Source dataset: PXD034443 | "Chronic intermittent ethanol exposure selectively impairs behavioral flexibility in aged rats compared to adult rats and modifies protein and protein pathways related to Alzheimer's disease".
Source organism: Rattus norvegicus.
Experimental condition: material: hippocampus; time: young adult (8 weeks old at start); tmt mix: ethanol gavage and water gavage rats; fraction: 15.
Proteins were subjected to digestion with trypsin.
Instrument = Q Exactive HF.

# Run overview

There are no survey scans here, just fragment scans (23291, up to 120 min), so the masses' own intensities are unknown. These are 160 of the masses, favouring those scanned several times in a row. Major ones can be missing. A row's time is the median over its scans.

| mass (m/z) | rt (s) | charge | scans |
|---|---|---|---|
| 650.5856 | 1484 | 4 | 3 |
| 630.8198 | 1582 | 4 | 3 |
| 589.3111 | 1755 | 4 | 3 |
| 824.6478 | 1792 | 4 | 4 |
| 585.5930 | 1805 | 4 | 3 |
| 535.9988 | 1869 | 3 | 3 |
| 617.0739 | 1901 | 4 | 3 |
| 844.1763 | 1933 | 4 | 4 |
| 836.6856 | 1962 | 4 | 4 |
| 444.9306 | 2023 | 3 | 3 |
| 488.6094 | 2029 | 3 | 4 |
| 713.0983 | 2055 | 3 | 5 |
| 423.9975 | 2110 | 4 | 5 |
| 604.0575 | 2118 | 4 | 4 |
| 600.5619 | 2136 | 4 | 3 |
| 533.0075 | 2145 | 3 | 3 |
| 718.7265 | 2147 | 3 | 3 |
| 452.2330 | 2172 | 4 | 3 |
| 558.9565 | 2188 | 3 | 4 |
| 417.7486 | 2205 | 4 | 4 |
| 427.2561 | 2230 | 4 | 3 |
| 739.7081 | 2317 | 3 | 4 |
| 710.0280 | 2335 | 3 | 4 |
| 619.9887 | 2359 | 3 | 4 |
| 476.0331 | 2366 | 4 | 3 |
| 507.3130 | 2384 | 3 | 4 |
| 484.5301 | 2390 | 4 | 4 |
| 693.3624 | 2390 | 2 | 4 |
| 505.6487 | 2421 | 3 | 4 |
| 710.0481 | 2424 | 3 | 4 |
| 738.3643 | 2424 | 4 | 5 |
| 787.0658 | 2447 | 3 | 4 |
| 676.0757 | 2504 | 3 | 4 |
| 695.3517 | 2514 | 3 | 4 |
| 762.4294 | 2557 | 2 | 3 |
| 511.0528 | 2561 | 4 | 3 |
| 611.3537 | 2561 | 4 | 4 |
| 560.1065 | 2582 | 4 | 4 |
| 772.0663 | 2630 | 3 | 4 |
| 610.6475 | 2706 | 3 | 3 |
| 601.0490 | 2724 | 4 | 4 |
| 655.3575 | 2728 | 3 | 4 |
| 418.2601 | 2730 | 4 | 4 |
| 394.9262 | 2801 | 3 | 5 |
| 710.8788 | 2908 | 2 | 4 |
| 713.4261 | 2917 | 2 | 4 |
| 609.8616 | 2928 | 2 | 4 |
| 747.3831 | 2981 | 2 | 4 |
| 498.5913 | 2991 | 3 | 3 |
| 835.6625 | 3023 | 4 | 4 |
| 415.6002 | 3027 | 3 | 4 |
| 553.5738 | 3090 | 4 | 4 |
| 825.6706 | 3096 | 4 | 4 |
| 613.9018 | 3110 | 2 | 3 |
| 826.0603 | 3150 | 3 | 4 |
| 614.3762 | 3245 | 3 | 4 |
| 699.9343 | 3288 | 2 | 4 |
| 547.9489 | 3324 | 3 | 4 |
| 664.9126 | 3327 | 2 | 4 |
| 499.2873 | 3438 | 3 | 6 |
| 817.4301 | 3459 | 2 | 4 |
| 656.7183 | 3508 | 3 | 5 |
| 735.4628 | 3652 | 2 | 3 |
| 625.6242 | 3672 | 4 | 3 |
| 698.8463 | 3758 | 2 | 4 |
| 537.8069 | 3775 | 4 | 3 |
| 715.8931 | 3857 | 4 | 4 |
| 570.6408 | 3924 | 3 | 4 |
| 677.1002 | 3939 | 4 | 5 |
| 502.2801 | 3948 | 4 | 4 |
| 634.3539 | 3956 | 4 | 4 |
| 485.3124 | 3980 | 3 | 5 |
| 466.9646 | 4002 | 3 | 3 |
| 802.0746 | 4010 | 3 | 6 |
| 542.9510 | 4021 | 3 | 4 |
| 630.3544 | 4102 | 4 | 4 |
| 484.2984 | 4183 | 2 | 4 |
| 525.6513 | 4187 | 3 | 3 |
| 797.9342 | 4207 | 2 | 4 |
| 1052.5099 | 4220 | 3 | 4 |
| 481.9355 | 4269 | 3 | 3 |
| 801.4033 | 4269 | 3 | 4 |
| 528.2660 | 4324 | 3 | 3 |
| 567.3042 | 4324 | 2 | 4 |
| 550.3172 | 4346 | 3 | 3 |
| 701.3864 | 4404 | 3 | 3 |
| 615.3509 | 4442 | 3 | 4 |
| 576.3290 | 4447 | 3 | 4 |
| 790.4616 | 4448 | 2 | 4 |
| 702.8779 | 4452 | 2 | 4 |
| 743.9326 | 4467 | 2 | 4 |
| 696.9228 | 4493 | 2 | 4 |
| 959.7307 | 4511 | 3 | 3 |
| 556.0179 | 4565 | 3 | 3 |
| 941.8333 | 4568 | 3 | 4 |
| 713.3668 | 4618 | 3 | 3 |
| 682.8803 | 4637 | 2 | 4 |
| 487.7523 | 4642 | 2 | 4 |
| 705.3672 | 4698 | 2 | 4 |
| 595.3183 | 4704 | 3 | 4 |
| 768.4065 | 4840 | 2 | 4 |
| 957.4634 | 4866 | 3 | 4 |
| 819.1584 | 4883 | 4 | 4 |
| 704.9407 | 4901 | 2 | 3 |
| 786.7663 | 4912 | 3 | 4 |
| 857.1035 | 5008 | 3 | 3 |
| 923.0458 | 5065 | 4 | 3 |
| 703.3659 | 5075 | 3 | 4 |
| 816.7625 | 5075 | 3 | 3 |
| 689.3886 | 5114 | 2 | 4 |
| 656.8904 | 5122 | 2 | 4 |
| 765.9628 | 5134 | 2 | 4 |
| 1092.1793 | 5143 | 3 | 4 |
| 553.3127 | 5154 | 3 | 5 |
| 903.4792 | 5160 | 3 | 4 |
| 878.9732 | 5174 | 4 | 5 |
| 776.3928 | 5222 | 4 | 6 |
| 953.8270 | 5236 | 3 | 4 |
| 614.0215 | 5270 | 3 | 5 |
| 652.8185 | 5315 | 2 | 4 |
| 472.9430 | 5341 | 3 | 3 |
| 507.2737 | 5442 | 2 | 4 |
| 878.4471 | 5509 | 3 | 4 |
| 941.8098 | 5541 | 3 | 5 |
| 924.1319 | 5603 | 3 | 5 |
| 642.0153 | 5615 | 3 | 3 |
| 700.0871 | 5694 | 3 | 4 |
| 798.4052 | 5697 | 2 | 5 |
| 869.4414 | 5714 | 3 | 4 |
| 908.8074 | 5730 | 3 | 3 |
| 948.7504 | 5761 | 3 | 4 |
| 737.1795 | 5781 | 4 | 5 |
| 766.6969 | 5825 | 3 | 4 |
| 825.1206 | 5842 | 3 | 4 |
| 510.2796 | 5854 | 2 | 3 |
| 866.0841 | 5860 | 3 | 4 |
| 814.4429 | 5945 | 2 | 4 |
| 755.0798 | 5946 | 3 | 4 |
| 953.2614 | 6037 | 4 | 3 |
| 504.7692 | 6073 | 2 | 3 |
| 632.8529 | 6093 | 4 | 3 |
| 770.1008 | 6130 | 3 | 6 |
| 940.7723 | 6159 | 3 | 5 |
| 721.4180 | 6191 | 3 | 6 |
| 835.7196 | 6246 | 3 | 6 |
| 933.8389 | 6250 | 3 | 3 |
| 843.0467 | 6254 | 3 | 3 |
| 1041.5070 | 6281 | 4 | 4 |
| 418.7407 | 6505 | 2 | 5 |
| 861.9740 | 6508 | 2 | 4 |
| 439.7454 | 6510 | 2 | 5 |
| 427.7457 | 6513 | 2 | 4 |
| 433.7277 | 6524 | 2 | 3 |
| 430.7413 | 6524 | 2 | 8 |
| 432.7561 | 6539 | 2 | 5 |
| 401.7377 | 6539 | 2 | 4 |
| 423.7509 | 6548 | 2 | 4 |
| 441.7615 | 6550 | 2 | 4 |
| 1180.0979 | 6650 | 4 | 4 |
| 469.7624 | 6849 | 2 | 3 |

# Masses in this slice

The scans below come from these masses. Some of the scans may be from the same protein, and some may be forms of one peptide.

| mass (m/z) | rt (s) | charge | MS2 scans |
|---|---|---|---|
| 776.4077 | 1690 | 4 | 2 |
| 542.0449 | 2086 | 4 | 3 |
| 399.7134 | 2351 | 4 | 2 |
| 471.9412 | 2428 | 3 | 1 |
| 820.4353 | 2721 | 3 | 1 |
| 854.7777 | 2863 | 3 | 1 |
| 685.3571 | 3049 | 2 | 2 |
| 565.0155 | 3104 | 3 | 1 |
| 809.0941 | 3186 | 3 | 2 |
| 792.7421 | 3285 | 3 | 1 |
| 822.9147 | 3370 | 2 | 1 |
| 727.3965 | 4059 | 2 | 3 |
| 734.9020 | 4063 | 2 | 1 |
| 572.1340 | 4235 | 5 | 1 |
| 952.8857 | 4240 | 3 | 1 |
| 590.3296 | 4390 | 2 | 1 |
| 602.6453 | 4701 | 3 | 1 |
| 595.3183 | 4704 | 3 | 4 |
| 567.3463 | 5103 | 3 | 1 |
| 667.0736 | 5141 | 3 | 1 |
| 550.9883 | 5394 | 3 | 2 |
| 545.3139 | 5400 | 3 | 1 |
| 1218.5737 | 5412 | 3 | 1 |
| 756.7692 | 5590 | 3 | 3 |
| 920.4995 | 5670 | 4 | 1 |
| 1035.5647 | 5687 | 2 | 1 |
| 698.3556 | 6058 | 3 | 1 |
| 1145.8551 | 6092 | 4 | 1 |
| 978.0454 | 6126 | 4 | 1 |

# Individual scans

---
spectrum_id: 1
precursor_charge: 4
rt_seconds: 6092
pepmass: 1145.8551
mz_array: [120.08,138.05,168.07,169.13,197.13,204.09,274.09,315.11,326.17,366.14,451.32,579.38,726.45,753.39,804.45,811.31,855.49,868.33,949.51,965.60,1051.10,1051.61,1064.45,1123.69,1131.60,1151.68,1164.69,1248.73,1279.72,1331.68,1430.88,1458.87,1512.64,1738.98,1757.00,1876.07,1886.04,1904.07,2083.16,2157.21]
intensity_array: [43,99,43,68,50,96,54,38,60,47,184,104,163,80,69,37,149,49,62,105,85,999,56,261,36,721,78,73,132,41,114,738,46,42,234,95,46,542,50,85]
Peptide: (tmtpro)-K(tmtpro)NNWPPLPSNFPVGPC(cam)FYQDFSVDIPVEFQK(tmtpro) via the M+1 peak, fairly high
Source protein: Secretory carrier-associated membrane protein 1 (Scamp1, P56603)
Assignments: 120.08 = imm. F; 169.13 = internal PV-CO; 197.13 = internal PV; 315.11 = internal GPC(cam); 326.17 = internal DIP; 451.32 = y1; 579.38 = y2; 726.45 = y3; 811.31 = internal PC(cam)FYQD; 855.49 = y4; 965.60 = b3; 1051.61 = y6; 1123.69 = a4; 1151.68 = b4; 1164.69 = y7; 1248.73 = b5; 1279.72 = y8; 1430.88 = a7; 1458.87 = b7; 1738.98 = b10-H2O; 1757.00 = b10; 1876.07 = a11; 1886.04 = b11-H2O; 1904.07 = b11; 2083.16 = b13-NH3; 2157.21 = b14

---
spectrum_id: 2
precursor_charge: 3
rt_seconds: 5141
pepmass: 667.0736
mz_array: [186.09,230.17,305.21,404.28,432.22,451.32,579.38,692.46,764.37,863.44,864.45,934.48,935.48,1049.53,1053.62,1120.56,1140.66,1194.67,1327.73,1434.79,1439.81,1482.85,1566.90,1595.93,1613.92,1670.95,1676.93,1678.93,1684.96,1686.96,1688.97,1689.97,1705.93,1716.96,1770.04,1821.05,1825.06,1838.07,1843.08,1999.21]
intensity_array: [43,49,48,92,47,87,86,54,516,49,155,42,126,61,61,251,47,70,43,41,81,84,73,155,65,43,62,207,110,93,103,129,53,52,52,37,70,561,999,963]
Peptide: (tmtpro)-VLGATLSPELIQK(tmtpro), carrying a sodium ion in place of a proton (+21.982 Da) at an undetermined site, low
Source protein: Aminopeptidase (Npepps, F1M9V7), if the peptide is right
Assignments: 305.21 = cleaved tag; 404.28 = b1; 451.32 = y1; 579.38 = y2; 692.46 = y3; 1053.62 = y6; 1140.66 = y7; 1194.67 = b9; 1482.85 = y11; 1595.93 = y12; 1999.21 = parent

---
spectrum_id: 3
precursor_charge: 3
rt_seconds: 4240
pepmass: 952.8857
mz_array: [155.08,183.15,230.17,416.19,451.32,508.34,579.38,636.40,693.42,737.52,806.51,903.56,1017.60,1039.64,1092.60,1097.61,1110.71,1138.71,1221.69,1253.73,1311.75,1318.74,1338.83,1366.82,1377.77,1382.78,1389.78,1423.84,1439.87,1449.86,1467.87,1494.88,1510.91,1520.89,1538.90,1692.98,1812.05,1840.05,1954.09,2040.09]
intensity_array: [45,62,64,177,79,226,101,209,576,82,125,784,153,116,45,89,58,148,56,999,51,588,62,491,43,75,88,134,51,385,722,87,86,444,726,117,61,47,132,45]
Peptide: (tmtpro)-K(tmtpro)SQSVDITAPGFNPLGGAGK(tmtpro), high
Source protein: Oxidation resistance protein 1 (Oxr1, A0A8I6A1T7)
Assignments: 155.08 = internal PG; 416.19 = internal PGFN; 451.32 = y1; 508.34 = y2; 579.38 = y3; 636.40 = y4; 693.42 = y5; 737.52 = b1; 806.51 = y6; 903.56 = y7; 1017.60 = y8; 1039.64 = b4; 1110.71 = a5; 1138.71 = b5; 1221.69 = y10; 1253.73 = b6; 1318.74 = y11; 1338.83 = a7; 1366.82 = b7; 1389.78 = y12; 1439.87 = a8; 1449.86 = b8-H2O; 1467.87 = b8; 1510.91 = a9; 1520.89 = b9-H2O; 1538.90 = b9; 1692.98 = b11; 1812.05 = a12; 1840.05 = b12; 1954.09 = b13

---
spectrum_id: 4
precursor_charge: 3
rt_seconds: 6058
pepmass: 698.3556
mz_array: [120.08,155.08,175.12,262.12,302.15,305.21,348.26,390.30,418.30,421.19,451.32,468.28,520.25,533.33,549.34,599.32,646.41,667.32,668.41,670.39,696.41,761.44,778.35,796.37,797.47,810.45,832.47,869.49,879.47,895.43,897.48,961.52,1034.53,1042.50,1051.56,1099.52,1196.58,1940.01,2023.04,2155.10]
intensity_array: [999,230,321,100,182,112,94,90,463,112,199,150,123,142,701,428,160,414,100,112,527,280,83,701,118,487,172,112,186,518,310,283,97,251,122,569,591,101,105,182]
Peptide: (tmtpro)-LMFNSPGFVEFVMDR, high
Source protein: 26S proteasome non-ATPase regulatory subunit 5 (Psmd5, G3V8G2)
Assignments: 120.08 = imm. F; 155.08 = internal PG; 175.12 = y1; 262.12 = internal FN; 302.15 = internal PGF; 305.21 = cleaved tag; 390.30 = a1; 418.30 = b1; 421.19 = y3; 520.25 = y4; 549.34 = b2; 667.32 = y5; 668.41 = a3; 696.41 = b3; 778.35 = y6-H2O; 796.37 = y6; 810.45 = b4; 869.49 = a5; 879.47 = b5-H2O; 895.43 = y7; 897.48 = b5; 1034.53 = b7-NH3; 1042.50 = y8; 1051.56 = b7; 1099.52 = y9; 1196.58 = y10

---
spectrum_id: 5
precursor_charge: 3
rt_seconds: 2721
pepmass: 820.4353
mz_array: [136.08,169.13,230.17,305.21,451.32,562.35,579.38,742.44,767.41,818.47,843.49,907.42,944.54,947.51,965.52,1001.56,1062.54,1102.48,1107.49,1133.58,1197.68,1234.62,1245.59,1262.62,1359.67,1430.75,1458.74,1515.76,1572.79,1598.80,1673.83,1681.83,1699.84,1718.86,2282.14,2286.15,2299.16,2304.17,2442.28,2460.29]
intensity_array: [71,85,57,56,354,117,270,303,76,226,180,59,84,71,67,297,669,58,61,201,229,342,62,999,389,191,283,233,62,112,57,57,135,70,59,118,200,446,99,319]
Peptide: (tmtpro)-LREDEN(deam)AEPVGTTYQK(tmtpro), high
Source protein: Drebrin (Dbn1, Q07266)
Assignments: 136.08 = imm. Y; 305.21 = cleaved tag; 451.32 = y1; 562.35 = y2-NH3; 579.38 = y2; 742.44 = y3; 818.47 = b4; 843.49 = y4; 944.54 = y5; 947.51 = b5; 1001.56 = y6; 1062.54 = b6; 1133.58 = b7; 1197.68 = y8; 1234.62 = a8; 1245.59 = b8-NH3; 1262.62 = b8; 1359.67 = b9; 1430.75 = a10; 1458.74 = b10; 1515.76 = b11; 1598.80 = b12-H2O; 1699.84 = b13-H2O

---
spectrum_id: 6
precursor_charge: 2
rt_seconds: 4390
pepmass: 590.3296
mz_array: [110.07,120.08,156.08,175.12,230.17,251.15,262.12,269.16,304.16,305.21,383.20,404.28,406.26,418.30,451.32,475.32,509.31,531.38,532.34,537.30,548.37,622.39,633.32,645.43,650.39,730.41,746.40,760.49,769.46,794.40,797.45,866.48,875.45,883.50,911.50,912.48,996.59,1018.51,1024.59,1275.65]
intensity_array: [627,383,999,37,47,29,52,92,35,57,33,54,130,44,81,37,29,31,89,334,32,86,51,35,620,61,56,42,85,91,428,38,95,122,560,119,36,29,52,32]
Peptide: (tmtpro)-TMLFNIH, high
Source protein: Glycerol kinase (Gk, Q63060)
Assignments: 110.07 = imm. H; 120.08 = imm. F; 156.08 = y1; 251.15 = y2-H2O; 262.12 = internal FN; 269.16 = y2; 305.21 = cleaved tag; 383.20 = y3; 406.26 = b1; 509.31 = a2; 537.30 = b2; 622.39 = a3; 650.39 = b3; 769.46 = a4; 797.45 = b4; 883.50 = a5; 911.50 = b5; 996.59 = a6; 1024.59 = b6

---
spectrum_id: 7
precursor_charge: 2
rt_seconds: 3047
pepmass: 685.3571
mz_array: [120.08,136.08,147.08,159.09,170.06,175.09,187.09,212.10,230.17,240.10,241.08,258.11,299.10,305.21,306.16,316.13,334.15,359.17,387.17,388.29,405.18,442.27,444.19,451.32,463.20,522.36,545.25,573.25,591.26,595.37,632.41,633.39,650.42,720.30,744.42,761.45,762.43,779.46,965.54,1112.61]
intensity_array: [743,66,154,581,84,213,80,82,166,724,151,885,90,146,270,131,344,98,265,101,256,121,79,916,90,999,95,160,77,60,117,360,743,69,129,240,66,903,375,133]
Peptide: EQFWEQAK(tmtpro), high
Source protein: Drebrin (Dbn1, Q07266)
Assignments: 120.08 = imm. F; 159.09 = imm. W; 240.10 = b2-H2O; 241.08 = b2-NH3; 258.11 = b2; 305.21 = cleaved tag; 306.16 = internal FW-CO; 316.13 = internal WE; 334.15 = internal FW; 387.17 = b3-H2O; 405.18 = b3; 444.19 = internal WEQ; 451.32 = y1; 463.20 = internal FWE; 522.36 = y2; 573.25 = b4-H2O; 591.26 = b4; 632.41 = y3-H2O; 633.39 = y3-NH3; 650.42 = y3; 720.30 = b5; 761.45 = y4-H2O; 762.43 = y4-NH3; 779.46 = y4; 965.54 = y5; 1112.61 = y6

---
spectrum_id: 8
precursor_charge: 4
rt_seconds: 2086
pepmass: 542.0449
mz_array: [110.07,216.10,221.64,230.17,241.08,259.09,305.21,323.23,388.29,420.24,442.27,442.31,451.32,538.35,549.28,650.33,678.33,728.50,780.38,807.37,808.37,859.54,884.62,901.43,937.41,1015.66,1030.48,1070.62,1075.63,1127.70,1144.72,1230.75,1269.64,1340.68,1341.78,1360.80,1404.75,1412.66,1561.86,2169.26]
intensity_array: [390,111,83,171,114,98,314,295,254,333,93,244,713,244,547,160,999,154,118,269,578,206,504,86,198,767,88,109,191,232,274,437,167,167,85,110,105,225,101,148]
Peptide: (tmtpro)-DEEEESQMK(tmtpro)K(tmtpro), high
Source protein: Drebrin (Dbn1, Q07266)
Assignments: 305.21 = cleaved tag; 420.24 = b1; 442.31 = y2^2; 451.32 = y1; 549.28 = b2; 650.33 = a3; 678.33 = b3; 807.37 = b4; 1341.78 = y6-NH3

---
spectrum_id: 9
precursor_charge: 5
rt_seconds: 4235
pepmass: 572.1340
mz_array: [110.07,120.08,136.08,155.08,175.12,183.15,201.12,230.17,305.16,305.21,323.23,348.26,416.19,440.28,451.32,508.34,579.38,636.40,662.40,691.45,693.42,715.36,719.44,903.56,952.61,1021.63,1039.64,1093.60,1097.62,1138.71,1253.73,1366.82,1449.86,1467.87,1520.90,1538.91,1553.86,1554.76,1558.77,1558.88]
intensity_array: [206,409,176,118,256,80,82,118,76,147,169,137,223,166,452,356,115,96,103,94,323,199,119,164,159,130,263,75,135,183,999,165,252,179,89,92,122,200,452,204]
Same neutral mass as scan 3, at another charge and at about the same time. The peaks in common include scan 3's b8, b9, y1, y2, y3, y4, y5 and y7.
Peptide: (tmtpro)-K(tmtpro)SQSVDITAPGFNPLGGAGK(tmtpro), high
Source protein: Oxidation resistance protein 1 (Oxr1, A0A8I6A1T7)
Assignments: 120.08 = imm. F; 155.08 = internal PG; 305.21 = cleaved tag; 416.19 = internal PGFN; 451.32 = y1; 508.34 = y2; 579.38 = y3; 636.40 = y4; 693.42 = y5; 903.56 = y7; 952.61 = b3; 1021.63 = b4-H2O; 1039.64 = b4; 1138.71 = b5; 1253.73 = b6; 1366.82 = b7; 1449.86 = b8-H2O; 1467.87 = b8; 1520.90 = b9-H2O; 1538.91 = b9

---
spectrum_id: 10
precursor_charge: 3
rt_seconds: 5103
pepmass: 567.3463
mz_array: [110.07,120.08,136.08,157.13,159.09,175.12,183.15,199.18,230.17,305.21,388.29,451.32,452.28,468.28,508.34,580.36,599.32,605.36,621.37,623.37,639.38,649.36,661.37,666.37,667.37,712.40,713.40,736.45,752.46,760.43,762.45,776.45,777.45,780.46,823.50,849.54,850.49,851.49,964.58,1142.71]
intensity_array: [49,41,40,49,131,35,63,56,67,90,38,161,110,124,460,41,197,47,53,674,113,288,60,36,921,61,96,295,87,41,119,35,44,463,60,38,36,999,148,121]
Peptide: (tmtpro)-FNTLAIIDGK(tmtpro), high
Source protein: Phosphatidylinositol-3,4,5-trisphosphate-dependent Rac exchange factor 2 (Prex2, A0ABK0L6V7)
Assignments: 120.08 = imm. F; 305.21 = cleaved tag; 451.32 = y1; 452.28 = b1; 508.34 = y2; 605.36 = y3-H2O; 623.37 = y3; 639.38 = a3; 649.36 = b3-H2O; 667.37 = b3; 736.45 = y4; 752.46 = a4; 762.45 = b4-H2O; 780.46 = b4; 823.50 = a5; 849.54 = y5; 851.49 = b5; 964.58 = b6

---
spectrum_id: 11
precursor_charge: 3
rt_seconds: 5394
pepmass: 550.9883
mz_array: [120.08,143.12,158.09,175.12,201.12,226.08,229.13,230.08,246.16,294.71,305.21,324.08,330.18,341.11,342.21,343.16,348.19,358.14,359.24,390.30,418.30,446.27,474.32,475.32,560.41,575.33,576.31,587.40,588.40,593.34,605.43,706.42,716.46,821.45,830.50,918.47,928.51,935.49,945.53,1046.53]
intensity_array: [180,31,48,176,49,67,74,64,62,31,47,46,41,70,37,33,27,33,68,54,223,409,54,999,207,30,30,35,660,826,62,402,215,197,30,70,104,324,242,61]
Peptide: (tmtpro)-LGLQNDLFSLAR, high
Source protein: Aminopeptidase (Npepps, F1M9V7)
Assignments: 120.08 = imm. F; 158.09 = y1-NH3; 175.12 = y1; 201.12 = internal SL; 229.13 = y2-NH3; 230.08 = internal ND; 246.16 = y2; 305.21 = cleaved tag; 330.18 = internal LFS-H2O; 342.21 = y3-NH3; 343.16 = internal NDL; 348.19 = internal LFS; 358.14 = internal QND; 359.24 = y3; 390.30 = a1; 418.30 = b1; 446.27 = y4; 475.32 = b2; 560.41 = a3; 575.33 = y5-H2O; 576.31 = y5-NH3; 588.40 = b3; 593.34 = y5; 706.42 = y6; 716.46 = b4; 821.45 = y7; 830.50 = b5; 918.47 = y8-NH3; 928.51 = b6-NH3; 935.49 = y8; 945.53 = b6; 1046.53 = y9-NH3

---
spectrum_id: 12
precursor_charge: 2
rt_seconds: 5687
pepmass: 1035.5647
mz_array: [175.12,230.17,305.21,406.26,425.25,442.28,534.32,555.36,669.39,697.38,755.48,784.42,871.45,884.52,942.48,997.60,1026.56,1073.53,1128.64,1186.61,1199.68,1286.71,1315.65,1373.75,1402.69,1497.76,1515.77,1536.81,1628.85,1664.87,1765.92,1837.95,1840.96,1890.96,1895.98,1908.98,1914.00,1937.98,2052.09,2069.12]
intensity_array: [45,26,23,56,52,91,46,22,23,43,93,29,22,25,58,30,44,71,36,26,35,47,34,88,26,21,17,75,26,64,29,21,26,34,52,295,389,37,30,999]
Peptide: (tmtpro)-TQYSSAMLESLLPGIR, high
Source protein: Aminopeptidase (Npepps, F1M9V7)
Assignments: 175.12 = y1; 305.21 = cleaved tag; 406.26 = b1; 425.25 = y4-NH3; 442.28 = y4; 534.32 = b2; 555.36 = y5; 669.39 = a3; 697.38 = b3; 755.48 = y7; 784.42 = b4; 871.45 = b5; 884.52 = y8; 942.48 = b6; 997.60 = y9; 1026.56 = parent-H2O^2; 1073.53 = b7; 1128.64 = y10; 1186.61 = b8; 1199.68 = y11; 1286.71 = y12; 1315.65 = b9; 1373.75 = y13; 1402.69 = b10; 1497.76 = b11-H2O; 1515.77 = b11; 1536.81 = y14; 1628.85 = b12; 1664.87 = y15; 1765.92 = b14-NH3

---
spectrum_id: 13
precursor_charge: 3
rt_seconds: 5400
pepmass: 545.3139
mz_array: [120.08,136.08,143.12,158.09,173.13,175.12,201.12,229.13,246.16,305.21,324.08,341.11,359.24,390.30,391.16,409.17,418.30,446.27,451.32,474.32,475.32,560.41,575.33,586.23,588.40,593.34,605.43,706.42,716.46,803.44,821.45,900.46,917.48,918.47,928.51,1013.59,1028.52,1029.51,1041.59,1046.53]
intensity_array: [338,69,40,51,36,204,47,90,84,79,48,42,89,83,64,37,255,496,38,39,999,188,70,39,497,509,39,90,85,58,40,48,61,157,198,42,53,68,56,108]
Against scan 11, this peptide measures about 17.02 Da lighter. The peaks in common include scan 11's b4, y1, y2, y3, y4, y5, y6 and y7. Moved by the same mass: scan 11's b6 to 928.51, y8 to 918.47.
Peptide: (tmtpro)-LGLQN(-nh3)DLFSLAR, fairly high
Source protein: Aminopeptidase (Npepps, F1M9V7)
Assignments: 120.08 = imm. F; 158.09 = y1-NH3; 173.13 = internal SL-CO; 175.12 = y1; 201.12 = internal SL; 229.13 = y2-NH3; 246.16 = y2; 305.21 = cleaved tag; 341.11 = internal QN(-nh3)D; 359.24 = y3; 390.30 = a1; 418.30 = b1; 446.27 = y4; 475.32 = b2; 560.41 = a3; 575.33 = y5-H2O; 588.40 = b3; 593.34 = y5; 706.42 = y6; 716.46 = b4; 803.44 = y7-H2O; 821.45 = y7; 900.46 = y8-H2O; 918.47 = y8; 928.51 = b6; 1013.59 = a7; 1028.52 = y9-H2O; 1029.51 = y9-NH3; 1041.59 = b7; 1046.53 = y9

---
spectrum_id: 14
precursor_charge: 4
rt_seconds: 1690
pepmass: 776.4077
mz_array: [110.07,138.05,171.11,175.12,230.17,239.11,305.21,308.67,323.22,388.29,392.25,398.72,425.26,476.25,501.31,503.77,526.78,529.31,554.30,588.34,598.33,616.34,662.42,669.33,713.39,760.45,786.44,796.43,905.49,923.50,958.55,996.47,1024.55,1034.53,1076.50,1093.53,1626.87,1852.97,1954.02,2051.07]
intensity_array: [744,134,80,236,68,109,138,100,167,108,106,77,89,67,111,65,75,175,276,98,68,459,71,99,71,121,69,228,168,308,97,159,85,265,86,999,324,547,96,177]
Peptide: (tmtpro)-SHSPTHTPTPETK(tmtpro)PPTEDELHR, high
Source protein: Regulator of G-protein signaling 7 (Rgs7, P49803)
Assignments: 110.07 = imm. H; 175.12 = y1; 239.11 = internal TH; 305.21 = cleaved tag; 308.67 = b3^2; 392.25 = b1; 398.72 = b5-H2O^2; 425.26 = y3; 476.25 = b6^2; 501.31 = a2; 526.78 = b7^2; 529.31 = b2; 554.30 = y4; 588.34 = a3; 598.33 = b3-H2O; 616.34 = b3; 669.33 = y5; 713.39 = b4; 760.45 = internal PETK(tmtpro); 796.43 = b5-H2O; 958.55 = internal PTPETK(tmtpro); 996.47 = y8; 1034.53 = b7-H2O; 1076.50 = y9-NH3; 1093.53 = y9; 1626.87 = y11; 1852.97 = y13; 1954.02 = y14; 2051.07 = y15

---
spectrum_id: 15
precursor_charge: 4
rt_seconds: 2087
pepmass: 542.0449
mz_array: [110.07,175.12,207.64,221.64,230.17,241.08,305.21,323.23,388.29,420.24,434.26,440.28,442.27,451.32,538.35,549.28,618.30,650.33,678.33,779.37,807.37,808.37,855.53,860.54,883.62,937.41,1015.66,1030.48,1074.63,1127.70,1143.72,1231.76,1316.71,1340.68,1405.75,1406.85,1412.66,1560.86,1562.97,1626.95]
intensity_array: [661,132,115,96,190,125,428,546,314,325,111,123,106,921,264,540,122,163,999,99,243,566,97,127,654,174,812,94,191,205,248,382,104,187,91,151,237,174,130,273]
The same precursor as scan 8 and at about the same time. Shared peaks include scan 8's b1, b2, b3, b4 and y1.
Peptide: (tmtpro)-DEEEESQMK(tmtpro)K(tmtpro), high
Source protein: Drebrin (Dbn1, Q07266)
Assignments: 305.21 = cleaved tag; 420.24 = b1; 451.32 = y1; 549.28 = b2; 650.33 = a3; 678.33 = b3; 779.37 = a4; 807.37 = b4; 883.62 = y2

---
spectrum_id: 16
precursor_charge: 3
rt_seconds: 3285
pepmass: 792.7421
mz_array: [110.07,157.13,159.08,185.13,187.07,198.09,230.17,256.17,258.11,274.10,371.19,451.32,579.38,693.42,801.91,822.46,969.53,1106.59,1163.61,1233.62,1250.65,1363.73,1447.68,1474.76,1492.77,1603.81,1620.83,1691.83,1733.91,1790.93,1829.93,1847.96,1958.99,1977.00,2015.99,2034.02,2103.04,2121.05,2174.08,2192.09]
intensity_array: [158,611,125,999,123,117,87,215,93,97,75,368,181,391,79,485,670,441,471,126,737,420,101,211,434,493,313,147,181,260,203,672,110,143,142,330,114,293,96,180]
Peptide: LAASGEGGLQELSGHFENQK(tmtpro), high
Source protein: Drebrin (Dbn1, Q07266)
Assignments: 110.07 = imm. H; 157.13 = a2; 159.08 = internal AS; 185.13 = b2; 187.07 = internal GE; 256.17 = b3; 258.11 = internal QE; 274.10 = internal SGE; 371.19 = internal LQE; 451.32 = y1; 579.38 = y2; 693.42 = y3; 801.91 = y11-H2O^2; 822.46 = y4; 969.53 = y5; 1106.59 = y6; 1163.61 = y7; 1233.62 = y8-NH3; 1250.65 = y8; 1363.73 = y9; 1474.76 = y10-H2O; 1492.77 = y10; 1603.81 = y11-NH3; 1620.83 = y11; 1733.91 = y12; 1790.93 = y13; 1829.93 = y14-H2O; 1847.96 = y14; 1958.99 = y15-H2O; 1977.00 = y15; 2034.02 = y16; 2103.04 = y17-H2O; 2121.05 = y17; 2174.08 = y18-H2O; 2192.09 = y18

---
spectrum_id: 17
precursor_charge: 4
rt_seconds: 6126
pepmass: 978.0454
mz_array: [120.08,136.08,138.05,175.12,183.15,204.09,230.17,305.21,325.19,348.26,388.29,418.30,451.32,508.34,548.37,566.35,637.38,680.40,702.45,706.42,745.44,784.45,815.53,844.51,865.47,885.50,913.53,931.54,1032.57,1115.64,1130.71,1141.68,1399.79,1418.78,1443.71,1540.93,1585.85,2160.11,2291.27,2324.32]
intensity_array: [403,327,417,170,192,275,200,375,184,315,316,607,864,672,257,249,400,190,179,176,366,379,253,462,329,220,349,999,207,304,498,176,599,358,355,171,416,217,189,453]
Peptide: (tmtpro)-LPTEVSPINYSLC(cam)LK(tmtpro)PDLLDFTFEGK(tmtpro), high
Source protein: Aminopeptidase (Npepps, F1M9V7)
Assignments: 120.08 = imm. F; 136.08 = imm. Y; 305.21 = cleaved tag; 325.19 = internal PIN; 418.30 = b1; 451.32 = y1; 508.34 = y2; 637.38 = y3; 706.42 = internal C(cam)LK(tmtpro); 745.44 = b4; 784.45 = y4; 844.51 = b5; 885.50 = y5; 913.53 = b6-H2O; 931.54 = b6; 1032.57 = y6; 1141.68 = b8; 1418.78 = b10; 1585.85 = y11; 2291.27 = y14; 2324.32 = b15

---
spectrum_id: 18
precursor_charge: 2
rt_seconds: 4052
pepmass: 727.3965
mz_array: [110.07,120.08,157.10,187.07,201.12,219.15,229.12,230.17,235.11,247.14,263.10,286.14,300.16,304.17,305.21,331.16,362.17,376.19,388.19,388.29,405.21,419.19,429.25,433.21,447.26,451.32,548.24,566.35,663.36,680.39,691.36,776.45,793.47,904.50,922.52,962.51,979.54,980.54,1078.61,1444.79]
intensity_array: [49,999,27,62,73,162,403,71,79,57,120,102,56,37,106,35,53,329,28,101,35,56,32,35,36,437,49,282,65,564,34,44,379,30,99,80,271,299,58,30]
Peptide: IDFVGELNDK(tmtpro), high
Source protein: Aminopeptidase (Npepps, F1M9V7)
Assignments: 120.08 = imm. F; 157.10 = internal VG; 187.07 = internal GE; 201.12 = a2; 219.15 = internal FV-CO; 229.12 = b2; 235.11 = internal DF-CO; 247.14 = internal FV; 263.10 = internal DF; 286.14 = internal VGE; 300.16 = internal GEL; 304.17 = internal FVG; 305.21 = cleaved tag; 362.17 = internal DFV; 376.19 = b3; 419.19 = internal DFVG; 433.21 = internal FVGE; 451.32 = y1; 566.35 = y2; 663.36 = y3-NH3; 680.39 = y3; 776.45 = y4-NH3; 793.47 = y4; 904.50 = y5-H2O; 922.52 = y5; 962.51 = y6-NH3; 979.54 = y6; 980.54 = y6+i; 1078.61 = y7

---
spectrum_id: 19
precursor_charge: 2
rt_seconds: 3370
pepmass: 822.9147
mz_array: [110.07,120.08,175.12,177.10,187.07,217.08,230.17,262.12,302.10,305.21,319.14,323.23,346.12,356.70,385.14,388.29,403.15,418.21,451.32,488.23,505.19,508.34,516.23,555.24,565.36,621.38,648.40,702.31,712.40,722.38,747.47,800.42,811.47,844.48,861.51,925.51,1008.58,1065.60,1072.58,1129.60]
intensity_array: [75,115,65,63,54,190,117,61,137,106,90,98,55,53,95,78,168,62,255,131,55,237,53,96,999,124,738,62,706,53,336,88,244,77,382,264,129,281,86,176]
Peptide: TDEGLGFNVM(ox)GGK(tmtpro), high
Source protein: Protein lin-7 homolog A (Lin7a, Q9Z250)
Assignments: 120.08 = imm. F; 187.07 = internal EG; 217.08 = b2; 262.12 = internal FN; 302.10 = internal DEG; 305.21 = cleaved tag; 319.14 = internal GFN; 346.12 = b3; 385.14 = b4-H2O; 403.15 = b4; 418.21 = internal GFNV; 451.32 = y1; 488.23 = a5; 508.34 = y2; 516.23 = b5; 555.24 = b6-H2O; 565.36 = y3; 648.40 = y4-CH4SO; 702.31 = b7-H2O; 712.40 = y4; 747.47 = y5-CH4SO; 811.47 = y5; 861.51 = y6-CH4SO; 925.51 = y6; 1008.58 = y7-CH4SO; 1065.60 = y8-CH4SO; 1072.58 = y7; 1129.60 = y8

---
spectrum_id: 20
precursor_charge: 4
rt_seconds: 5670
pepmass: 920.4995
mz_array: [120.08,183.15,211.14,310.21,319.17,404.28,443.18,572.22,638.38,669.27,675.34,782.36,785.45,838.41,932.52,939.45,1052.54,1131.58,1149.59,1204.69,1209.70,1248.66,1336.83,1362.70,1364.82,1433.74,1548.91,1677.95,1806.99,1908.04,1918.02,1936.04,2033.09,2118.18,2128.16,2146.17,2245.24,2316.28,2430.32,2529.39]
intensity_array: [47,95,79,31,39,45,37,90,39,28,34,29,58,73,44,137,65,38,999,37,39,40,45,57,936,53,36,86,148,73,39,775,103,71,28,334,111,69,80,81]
Peptide: (tmtpro)-VSFFFK(tmtpro)PSEEEPLVANVPLTYQVEGSR via the M+1 peak, high
Source protein: Phosphatidylinositol-3,4,5-trisphosphate-dependent Rac exchange factor 2 (Prex2, A0ABK0L6V7)
Assignments: 120.08 = imm. F; 183.15 = internal PL-CO; 211.14 = internal PL; 310.21 = internal PLV; 319.17 = y3; 404.28 = b1; 443.18 = internal PSEE; 572.22 = internal PSEEE; 638.38 = b3; 669.27 = internal PSEEEP; 675.34 = y6; 785.45 = b4; 838.41 = y7; 932.52 = b5; 939.45 = y8; 1052.54 = y9; 1131.58 = y10-H2O; 1149.59 = y10; 1248.66 = y11; 1336.83 = a6; 1362.70 = y12; 1364.82 = b6; 1433.74 = y13; 1548.91 = b8; 1677.95 = b9; 1806.99 = b10; 1908.04 = a11; 1918.02 = b11-H2O; 1936.04 = b11; 2033.09 = b12; 2118.18 = a13; 2128.16 = b13-H2O; 2146.17 = b13; 2245.24 = b14; 2316.28 = b15; 2430.32 = b16; 2529.39 = b17

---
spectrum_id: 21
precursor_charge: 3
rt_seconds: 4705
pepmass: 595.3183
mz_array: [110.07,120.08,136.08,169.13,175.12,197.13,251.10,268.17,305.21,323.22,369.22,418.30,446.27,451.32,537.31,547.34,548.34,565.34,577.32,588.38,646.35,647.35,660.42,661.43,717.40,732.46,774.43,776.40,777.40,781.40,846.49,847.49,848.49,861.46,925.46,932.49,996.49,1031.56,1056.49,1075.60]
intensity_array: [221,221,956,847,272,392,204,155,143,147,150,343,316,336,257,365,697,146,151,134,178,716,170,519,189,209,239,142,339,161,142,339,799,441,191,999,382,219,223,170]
Peptide: (tmtpro)-LELADYEAESLAR, high
Source protein: Regulator of G-protein signaling 7 (Rgs7, P49803)
Assignments: 136.08 = imm. Y; 175.12 = y1; 305.21 = cleaved tag; 418.30 = b1; 446.27 = y4; 547.34 = b2; 646.35 = y6; 660.42 = b3; 846.49 = b5

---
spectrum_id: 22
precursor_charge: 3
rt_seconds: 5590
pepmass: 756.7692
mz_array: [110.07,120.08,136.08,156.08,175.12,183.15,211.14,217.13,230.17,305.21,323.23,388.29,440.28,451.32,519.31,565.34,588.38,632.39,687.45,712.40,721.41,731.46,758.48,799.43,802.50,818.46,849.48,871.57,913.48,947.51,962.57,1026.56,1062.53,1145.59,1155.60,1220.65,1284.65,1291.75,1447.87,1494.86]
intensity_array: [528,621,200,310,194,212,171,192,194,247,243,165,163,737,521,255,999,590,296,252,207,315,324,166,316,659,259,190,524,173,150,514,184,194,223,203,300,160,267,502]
Peptide: (tmtpro)-M(ox)LFSNIEEILAVHK(tmtpro), high
Source protein: Phosphatidylinositol-3,4,5-trisphosphate-dependent Rac exchange factor 2 (Prex2, A0ABK0L6V7)
Assignments: 110.07 = imm. H; 120.08 = imm. F; 305.21 = cleaved tag; 451.32 = y1; 565.34 = b2; 588.38 = y2; 687.45 = y3; 712.40 = b3; 758.48 = y4; 799.43 = b4; 849.48 = b5-CH4SO; 871.57 = y5; 913.48 = b5; 962.57 = b6-CH4SO; 1026.56 = b6; 1155.60 = b7; 1220.65 = b8-CH4SO; 1284.65 = b8

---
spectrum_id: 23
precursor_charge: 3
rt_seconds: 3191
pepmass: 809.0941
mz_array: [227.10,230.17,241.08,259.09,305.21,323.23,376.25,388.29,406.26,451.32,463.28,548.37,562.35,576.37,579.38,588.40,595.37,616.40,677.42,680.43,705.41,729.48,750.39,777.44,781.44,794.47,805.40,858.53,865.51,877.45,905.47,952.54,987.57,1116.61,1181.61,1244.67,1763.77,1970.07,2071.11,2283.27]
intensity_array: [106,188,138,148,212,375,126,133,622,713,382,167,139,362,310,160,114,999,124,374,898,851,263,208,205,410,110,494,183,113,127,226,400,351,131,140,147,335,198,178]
Peptide: (tmtpro)-TPIIEEEQNN(deam)SANTQK(tmtpro), low or (tmtpro)-TPIIEEEQN(deam)NSANTQK(tmtpro), low
Localization is not certain.
Source protein: Oxidation resistance protein 1 (Oxr1, A0A8I6A1T7)
Assignments (first sequence): 241.08 = internal EE-H2O; 259.09 = internal EE; 305.21 = cleaved tag; 406.26 = b1; 451.32 = y1; 562.35 = y2-NH3; 579.38 = y2; 588.40 = a3; 616.40 = b3; 680.43 = y3; 729.48 = b4; 777.44 = y4-NH3; 794.47 = y4; 858.53 = b5; 865.51 = y5; 952.54 = y6; 987.57 = b6; 1116.61 = b7; 1181.61 = y8; 1244.67 = b8

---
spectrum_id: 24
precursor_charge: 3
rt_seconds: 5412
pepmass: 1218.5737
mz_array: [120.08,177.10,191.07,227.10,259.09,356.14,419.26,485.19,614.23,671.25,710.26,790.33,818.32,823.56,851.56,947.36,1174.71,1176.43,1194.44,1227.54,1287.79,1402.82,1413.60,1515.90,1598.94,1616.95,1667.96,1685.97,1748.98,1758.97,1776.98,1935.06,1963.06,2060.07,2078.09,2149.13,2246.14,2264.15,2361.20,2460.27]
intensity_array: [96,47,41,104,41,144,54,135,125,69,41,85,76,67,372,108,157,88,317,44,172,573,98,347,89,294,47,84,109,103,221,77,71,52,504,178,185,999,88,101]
Peptide: (tmtpro)-NK(tmtpro)PPEIDITC(cam)WDADPVPEEEEGFEGGD, high
Source protein: Drebrin (Dbn1, Q07266)
Assignments: 120.08 = imm. F; 191.07 = y2; 227.10 = internal PE; 259.09 = internal EE; 356.14 = internal PEE; 419.26 = b1; 485.19 = internal PEEE; 614.23 = internal PEEEE; 671.25 = internal PEEEEG; 710.26 = y7; 823.56 = a2; 851.56 = b2; 1174.71 = b5; 1176.43 = y11-H2O; 1194.44 = y11; 1287.79 = b6; 1402.82 = b7; 1515.90 = b8; 1598.94 = b9-H2O; 1616.95 = b9; 1748.98 = a10; 1758.97 = b10-H2O; 1776.98 = b10; 1935.06 = a11; 1963.06 = b11; 2060.07 = b12-H2O; 2078.09 = b12; 2149.13 = b13; 2246.14 = b14-H2O; 2264.15 = b14; 2361.20 = b15; 2460.27 = b16

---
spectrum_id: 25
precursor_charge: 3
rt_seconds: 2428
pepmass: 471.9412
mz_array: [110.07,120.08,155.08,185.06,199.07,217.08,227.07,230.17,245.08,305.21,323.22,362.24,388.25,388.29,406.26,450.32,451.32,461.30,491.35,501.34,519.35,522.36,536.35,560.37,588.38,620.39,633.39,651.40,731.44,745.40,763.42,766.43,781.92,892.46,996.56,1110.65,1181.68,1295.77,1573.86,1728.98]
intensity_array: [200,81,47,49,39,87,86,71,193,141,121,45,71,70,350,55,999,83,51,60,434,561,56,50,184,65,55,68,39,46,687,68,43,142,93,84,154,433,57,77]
Peptide: (tmtpro)-TLEDEAK(tmtpro), high
Source protein: Myosin-9 (Myh9, Q62812)
Assignments: 217.08 = internal ED-CO; 227.07 = internal ED-H2O; 245.08 = internal ED; 305.21 = cleaved tag; 406.26 = b1; 451.32 = y1; 491.35 = a2; 501.34 = b2-H2O; 519.35 = b2; 522.36 = y2; 620.39 = a3; 633.39 = y3-H2O; 651.40 = y3; 745.40 = b4-H2O; 763.42 = b4; 766.43 = y4; 892.46 = b5

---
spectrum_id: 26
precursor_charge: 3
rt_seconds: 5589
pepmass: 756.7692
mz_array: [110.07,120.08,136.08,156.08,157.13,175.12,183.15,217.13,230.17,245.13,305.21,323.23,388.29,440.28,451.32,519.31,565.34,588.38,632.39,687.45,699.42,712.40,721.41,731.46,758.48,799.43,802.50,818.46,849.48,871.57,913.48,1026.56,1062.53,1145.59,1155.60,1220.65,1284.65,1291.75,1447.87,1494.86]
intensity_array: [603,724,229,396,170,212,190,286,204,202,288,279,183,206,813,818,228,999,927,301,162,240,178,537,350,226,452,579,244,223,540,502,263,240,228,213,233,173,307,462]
Same precursor as scan 22 and at about the same time. Recurring here: that scan's b6, b7, b8, y1, y2, y3, y4 and y5.
Peptide: (tmtpro)-M(ox)LFSNIEEILAVHK(tmtpro), high
Source protein: Phosphatidylinositol-3,4,5-trisphosphate-dependent Rac exchange factor 2 (Prex2, A0ABK0L6V7)
Assignments: 110.07 = imm. H; 120.08 = imm. F; 305.21 = cleaved tag; 451.32 = y1; 565.34 = b2; 588.38 = y2; 687.45 = y3; 712.40 = b3; 758.48 = y4; 799.43 = b4; 849.48 = b5-CH4SO; 871.57 = y5; 913.48 = b5; 1026.56 = b6; 1155.60 = b7; 1220.65 = b8-CH4SO; 1284.65 = b8

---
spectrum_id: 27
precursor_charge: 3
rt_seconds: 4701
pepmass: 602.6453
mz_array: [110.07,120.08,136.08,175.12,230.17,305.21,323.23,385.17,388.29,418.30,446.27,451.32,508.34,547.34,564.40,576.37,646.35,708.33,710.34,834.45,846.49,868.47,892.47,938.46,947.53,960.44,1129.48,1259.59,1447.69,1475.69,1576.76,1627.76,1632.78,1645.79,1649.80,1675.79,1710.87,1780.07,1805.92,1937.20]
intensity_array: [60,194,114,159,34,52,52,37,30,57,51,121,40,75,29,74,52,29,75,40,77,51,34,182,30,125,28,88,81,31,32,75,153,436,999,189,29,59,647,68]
Relative to scan 21, the neutral mass is about 21.98 Da heavier. The peaks in common include that scan's b1, b2, y1, y4 and y6. Moved by the same mass: that scan's b5 to 868.47.
Peptide: (tmtpro)-LELADYEAESLAR, carrying a sodium ion in place of a proton (+21.982 Da) at an undetermined site, fairly high
Source protein: Regulator of G-protein signaling 7 (Rgs7, P49803)
Assignments: 136.08 = imm. Y; 175.12 = y1; 305.21 = cleaved tag; 418.30 = b1; 446.27 = y4; 547.34 = b2; 646.35 = y6; 868.47 = b5; 938.46 = y8; 1129.48 = y10-NH3; 1259.59 = y11; 1447.69 = b10; 1805.92 = parent

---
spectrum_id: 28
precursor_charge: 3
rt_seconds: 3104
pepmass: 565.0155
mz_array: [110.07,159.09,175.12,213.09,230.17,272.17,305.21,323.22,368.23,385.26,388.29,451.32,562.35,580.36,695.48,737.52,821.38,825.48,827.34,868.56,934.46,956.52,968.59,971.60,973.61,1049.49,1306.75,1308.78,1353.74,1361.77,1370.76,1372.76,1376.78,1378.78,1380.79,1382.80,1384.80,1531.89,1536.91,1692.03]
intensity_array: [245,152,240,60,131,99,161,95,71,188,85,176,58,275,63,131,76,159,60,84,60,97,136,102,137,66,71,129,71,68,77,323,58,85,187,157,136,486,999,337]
Peptide: (tmtpro)-K(tmtpro)MPLTEPLR, high
Source protein: RCR-type E3 ubiquitin transferase (Mycbp2, A0A8I6A2N3)
Assignments: 175.12 = y1; 305.21 = cleaved tag; 368.23 = y3-NH3; 385.26 = y3; 737.52 = b1; 825.48 = y7; 868.56 = b2; 956.52 = y8; 1308.78 = b6

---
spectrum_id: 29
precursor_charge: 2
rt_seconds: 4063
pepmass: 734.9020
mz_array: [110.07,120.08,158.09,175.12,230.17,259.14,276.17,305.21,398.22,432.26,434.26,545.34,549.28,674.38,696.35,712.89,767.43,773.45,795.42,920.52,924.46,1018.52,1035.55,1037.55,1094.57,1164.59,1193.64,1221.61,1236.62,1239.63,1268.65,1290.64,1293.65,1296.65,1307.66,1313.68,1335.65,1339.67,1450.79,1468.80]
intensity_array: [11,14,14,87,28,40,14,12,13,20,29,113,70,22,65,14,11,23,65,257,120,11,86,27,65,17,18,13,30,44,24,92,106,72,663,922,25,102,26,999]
Peptide: (tmtpro)-EDFVELGVTR, high
Source protein: SH3 and multiple ankyrin repeat domains protein 3 (Shank3, Q9JLU4)
Assignments: 120.08 = imm. F; 158.09 = y1-NH3; 175.12 = y1; 259.14 = y2-NH3; 276.17 = y2; 305.21 = cleaved tag; 432.26 = y4; 434.26 = b1; 545.34 = y5; 549.28 = b2; 674.38 = y6; 696.35 = b3; 767.43 = a4; 773.45 = y7; 795.42 = b4; 920.52 = y8; 924.46 = b5; 1018.52 = y9-NH3; 1035.55 = y9; 1037.55 = b6; 1094.57 = b7; 1193.64 = b8; 1468.80 = parent

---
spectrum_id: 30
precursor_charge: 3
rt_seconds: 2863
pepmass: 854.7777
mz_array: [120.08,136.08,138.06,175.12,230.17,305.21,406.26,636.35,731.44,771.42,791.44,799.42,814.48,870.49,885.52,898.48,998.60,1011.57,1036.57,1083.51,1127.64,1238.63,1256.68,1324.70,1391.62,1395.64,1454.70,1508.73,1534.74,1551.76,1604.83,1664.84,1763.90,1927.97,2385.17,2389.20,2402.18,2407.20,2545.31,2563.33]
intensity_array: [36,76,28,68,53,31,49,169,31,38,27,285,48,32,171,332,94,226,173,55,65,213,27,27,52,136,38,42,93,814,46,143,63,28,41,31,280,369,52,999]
Peptide: (tmtpro)-TTEYVIPTDSDNEK(tmtpro)GER, high
Source protein: Phosphatidylinositol-3,4,5-trisphosphate-dependent Rac exchange factor 2 (Prex2, A0ABK0L6V7)
Assignments: 136.08 = imm. Y; 175.12 = y1; 305.21 = cleaved tag; 406.26 = b1; 636.35 = b3; 771.42 = a4; 799.42 = b4; 870.49 = a5; 898.48 = b5; 1011.57 = b6; 1036.57 = y6; 1238.63 = y8; 1324.70 = b9; 1454.70 = y10; 1534.74 = y11-NH3; 1551.76 = y11; 1664.84 = y12; 1763.90 = y13

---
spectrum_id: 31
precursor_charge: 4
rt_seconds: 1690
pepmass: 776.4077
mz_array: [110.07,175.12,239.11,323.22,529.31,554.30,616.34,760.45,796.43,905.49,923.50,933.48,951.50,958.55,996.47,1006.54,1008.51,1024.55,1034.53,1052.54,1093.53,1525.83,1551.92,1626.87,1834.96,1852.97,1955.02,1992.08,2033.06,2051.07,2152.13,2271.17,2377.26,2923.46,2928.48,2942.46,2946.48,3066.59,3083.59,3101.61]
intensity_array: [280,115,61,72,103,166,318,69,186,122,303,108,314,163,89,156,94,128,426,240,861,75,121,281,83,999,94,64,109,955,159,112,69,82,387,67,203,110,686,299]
The same precursor as scan 14 and at about the same time. Recurring here: that scan's b3, y1, y4, y8, y9, y11, y13 and y15.
Peptide: (tmtpro)-SHSPTHTPTPETK(tmtpro)PPTEDELHR, high
Source protein: Regulator of G-protein signaling 7 (Rgs7, P49803)
Assignments: 110.07 = imm. H; 175.12 = y1; 239.11 = internal TH; 529.31 = b2; 554.30 = y4; 616.34 = b3; 760.45 = internal PETK(tmtpro); 796.43 = b5-H2O; 923.50 = a6; 933.48 = b6-H2O; 951.50 = b6; 958.55 = internal PTPETK(tmtpro); 996.47 = y8; 1024.55 = a7; 1034.53 = b7-H2O; 1052.54 = b7; 1093.53 = y9; 1525.83 = y10; 1626.87 = y11; 1834.96 = y13-H2O; 1852.97 = y13; 1992.08 = b13-H2O; 2033.06 = y15-H2O; 2051.07 = y15; 2152.13 = y16; 2271.17 = y17-H2O; 2928.48 = b21

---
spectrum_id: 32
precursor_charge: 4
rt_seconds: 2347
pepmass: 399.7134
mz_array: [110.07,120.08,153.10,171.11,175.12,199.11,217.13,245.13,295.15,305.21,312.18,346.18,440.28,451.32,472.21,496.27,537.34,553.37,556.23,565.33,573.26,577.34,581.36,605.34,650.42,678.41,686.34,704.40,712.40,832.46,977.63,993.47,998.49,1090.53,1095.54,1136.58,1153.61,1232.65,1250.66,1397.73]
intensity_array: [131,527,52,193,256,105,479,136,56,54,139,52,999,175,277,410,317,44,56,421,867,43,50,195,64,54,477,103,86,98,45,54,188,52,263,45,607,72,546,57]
Peptide: (tmtpro)-TPFPYITC(cam)HR, high
Source protein: Drebrin (Dbn1, Q07266)
Assignments: 110.07 = imm. H; 120.08 = imm. F; 175.12 = y1; 295.15 = y2-NH3; 305.21 = cleaved tag; 312.18 = y2; 472.21 = y3; 556.23 = y4-NH3; 573.26 = y4; 686.34 = y5

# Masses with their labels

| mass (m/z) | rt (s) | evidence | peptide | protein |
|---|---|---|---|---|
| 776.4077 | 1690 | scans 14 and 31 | (tmtpro)-SHSPTHTPTPETK(tmtpro)PPTEDELHR | Rgs7 |
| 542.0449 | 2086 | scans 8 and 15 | (tmtpro)-DEEEESQMK(tmtpro)K(tmtpro) | Dbn1 |
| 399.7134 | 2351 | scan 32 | (tmtpro)-TPFPYITC(cam)HR | Dbn1 |
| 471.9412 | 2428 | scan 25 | (tmtpro)-TLEDEAK(tmtpro) | Myh9 |
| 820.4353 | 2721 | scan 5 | (tmtpro)-LREDEN(deam)AEPVGTTYQK(tmtpro) | Dbn1 |
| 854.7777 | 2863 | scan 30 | (tmtpro)-TTEYVIPTDSDNEK(tmtpro)GER | Prex2 |
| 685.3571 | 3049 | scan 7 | EQFWEQAK(tmtpro) | Dbn1 |
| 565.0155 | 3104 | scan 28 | (tmtpro)-K(tmtpro)MPLTEPLR | Mycbp2 |
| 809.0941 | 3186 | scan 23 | (tmtpro)-TPIIEEEQNN(deam)SANTQK(tmtpro) (site uncertain) | Oxr1 |
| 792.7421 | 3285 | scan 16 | LAASGEGGLQELSGHFENQK(tmtpro) | Dbn1 |
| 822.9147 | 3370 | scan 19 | TDEGLGFNVM(ox)GGK(tmtpro) | Lin7a |
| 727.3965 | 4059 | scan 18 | IDFVGELNDK(tmtpro) | Npepps |
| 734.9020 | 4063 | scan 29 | (tmtpro)-EDFVELGVTR | Shank3 |
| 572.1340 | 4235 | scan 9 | (tmtpro)-K(tmtpro)SQSVDITAPGFNPLGGAGK(tmtpro) | Oxr1 |
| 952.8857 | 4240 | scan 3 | (tmtpro)-K(tmtpro)SQSVDITAPGFNPLGGAGK(tmtpro) | Oxr1 |
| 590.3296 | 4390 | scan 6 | (tmtpro)-TMLFNIH | Gk |
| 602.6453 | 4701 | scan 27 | (tmtpro)-LELADYEAESLAR plus a sodium ion in place of a proton (+21.982 Da), site not determined | Rgs7 |
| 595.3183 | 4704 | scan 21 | (tmtpro)-LELADYEAESLAR | Rgs7 |
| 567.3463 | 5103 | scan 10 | (tmtpro)-FNTLAIIDGK(tmtpro) | Prex2 |
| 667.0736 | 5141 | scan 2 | (tmtpro)-VLGATLSPELIQK(tmtpro) and a sodium ion in place of a proton (+21.982 Da), position not fixed by the fragments (only a guess) | Npepps, if the peptide is right |
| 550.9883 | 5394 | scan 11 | (tmtpro)-LGLQNDLFSLAR | Npepps |
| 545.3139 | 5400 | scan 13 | (tmtpro)-LGLQN(-nh3)DLFSLAR | Npepps |
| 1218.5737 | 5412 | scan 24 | (tmtpro)-NK(tmtpro)PPEIDITC(cam)WDADPVPEEEEGFEGGD | Dbn1 |
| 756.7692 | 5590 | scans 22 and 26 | (tmtpro)-M(ox)LFSNIEEILAVHK(tmtpro) | Prex2 |
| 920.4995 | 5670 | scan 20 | (tmtpro)-VSFFFK(tmtpro)PSEEEPLVANVPLTYQVEGSR via the M+1 peak | Prex2 |
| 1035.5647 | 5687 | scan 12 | (tmtpro)-TQYSSAMLESLLPGIR | Npepps |
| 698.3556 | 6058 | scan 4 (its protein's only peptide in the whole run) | (tmtpro)-LMFNSPGFVEFVMDR | Psmd5 (rests on one peptide) |
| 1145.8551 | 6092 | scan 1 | (tmtpro)-K(tmtpro)NNWPPLPSNFPVGPC(cam)FYQDFSVDIPVEFQK(tmtpro) via the M+1 peak | Scamp1 |
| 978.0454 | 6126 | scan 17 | (tmtpro)-LPTEVSPINYSLC(cam)LK(tmtpro)PDLLDFTFEGK(tmtpro) | Npepps |

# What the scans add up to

- Scans 3, 9 and 23: 2 peptides of Oxidation resistance protein 1 (Oxr1, A0A8I6A1T7). These scans cover residues 28-47 and 60-75 of its 889 residues.
- Scans 5, 7, 8, 15, 16, 24 and 32: 6 peptides of Drebrin (Dbn1, Q07266). These scans cover residues 43-62, 150-165, 178-185, 262-271, 346-355 and 681-707 of its 707 residues.
- Scans 10, 20, 22, 26 and 30: 4 peptides of Phosphatidylinositol-3,4,5-trisphosphate-dependent Rac exchange factor 2 (Prex2, A0ABK0L6V7). These scans cover residues 64-77, 787-796, 1056-1072 and 1340-1366 of its 1598 residues.
- Scans 11, 12, 13, 17 and 18: 4 peptides of Aminopeptidase (Npepps, F1M9V7). These scans cover residues 55-80, 147-156, 592-607 and 617-628 of its 920 residues. Scan 2 may belong here too.
- Scans 14, 21, 27 and 31: 2 peptides of Regulator of G-protein signaling 7 (Rgs7, P49803). These scans cover residues 143-155 and 239-260 of its 477 residues.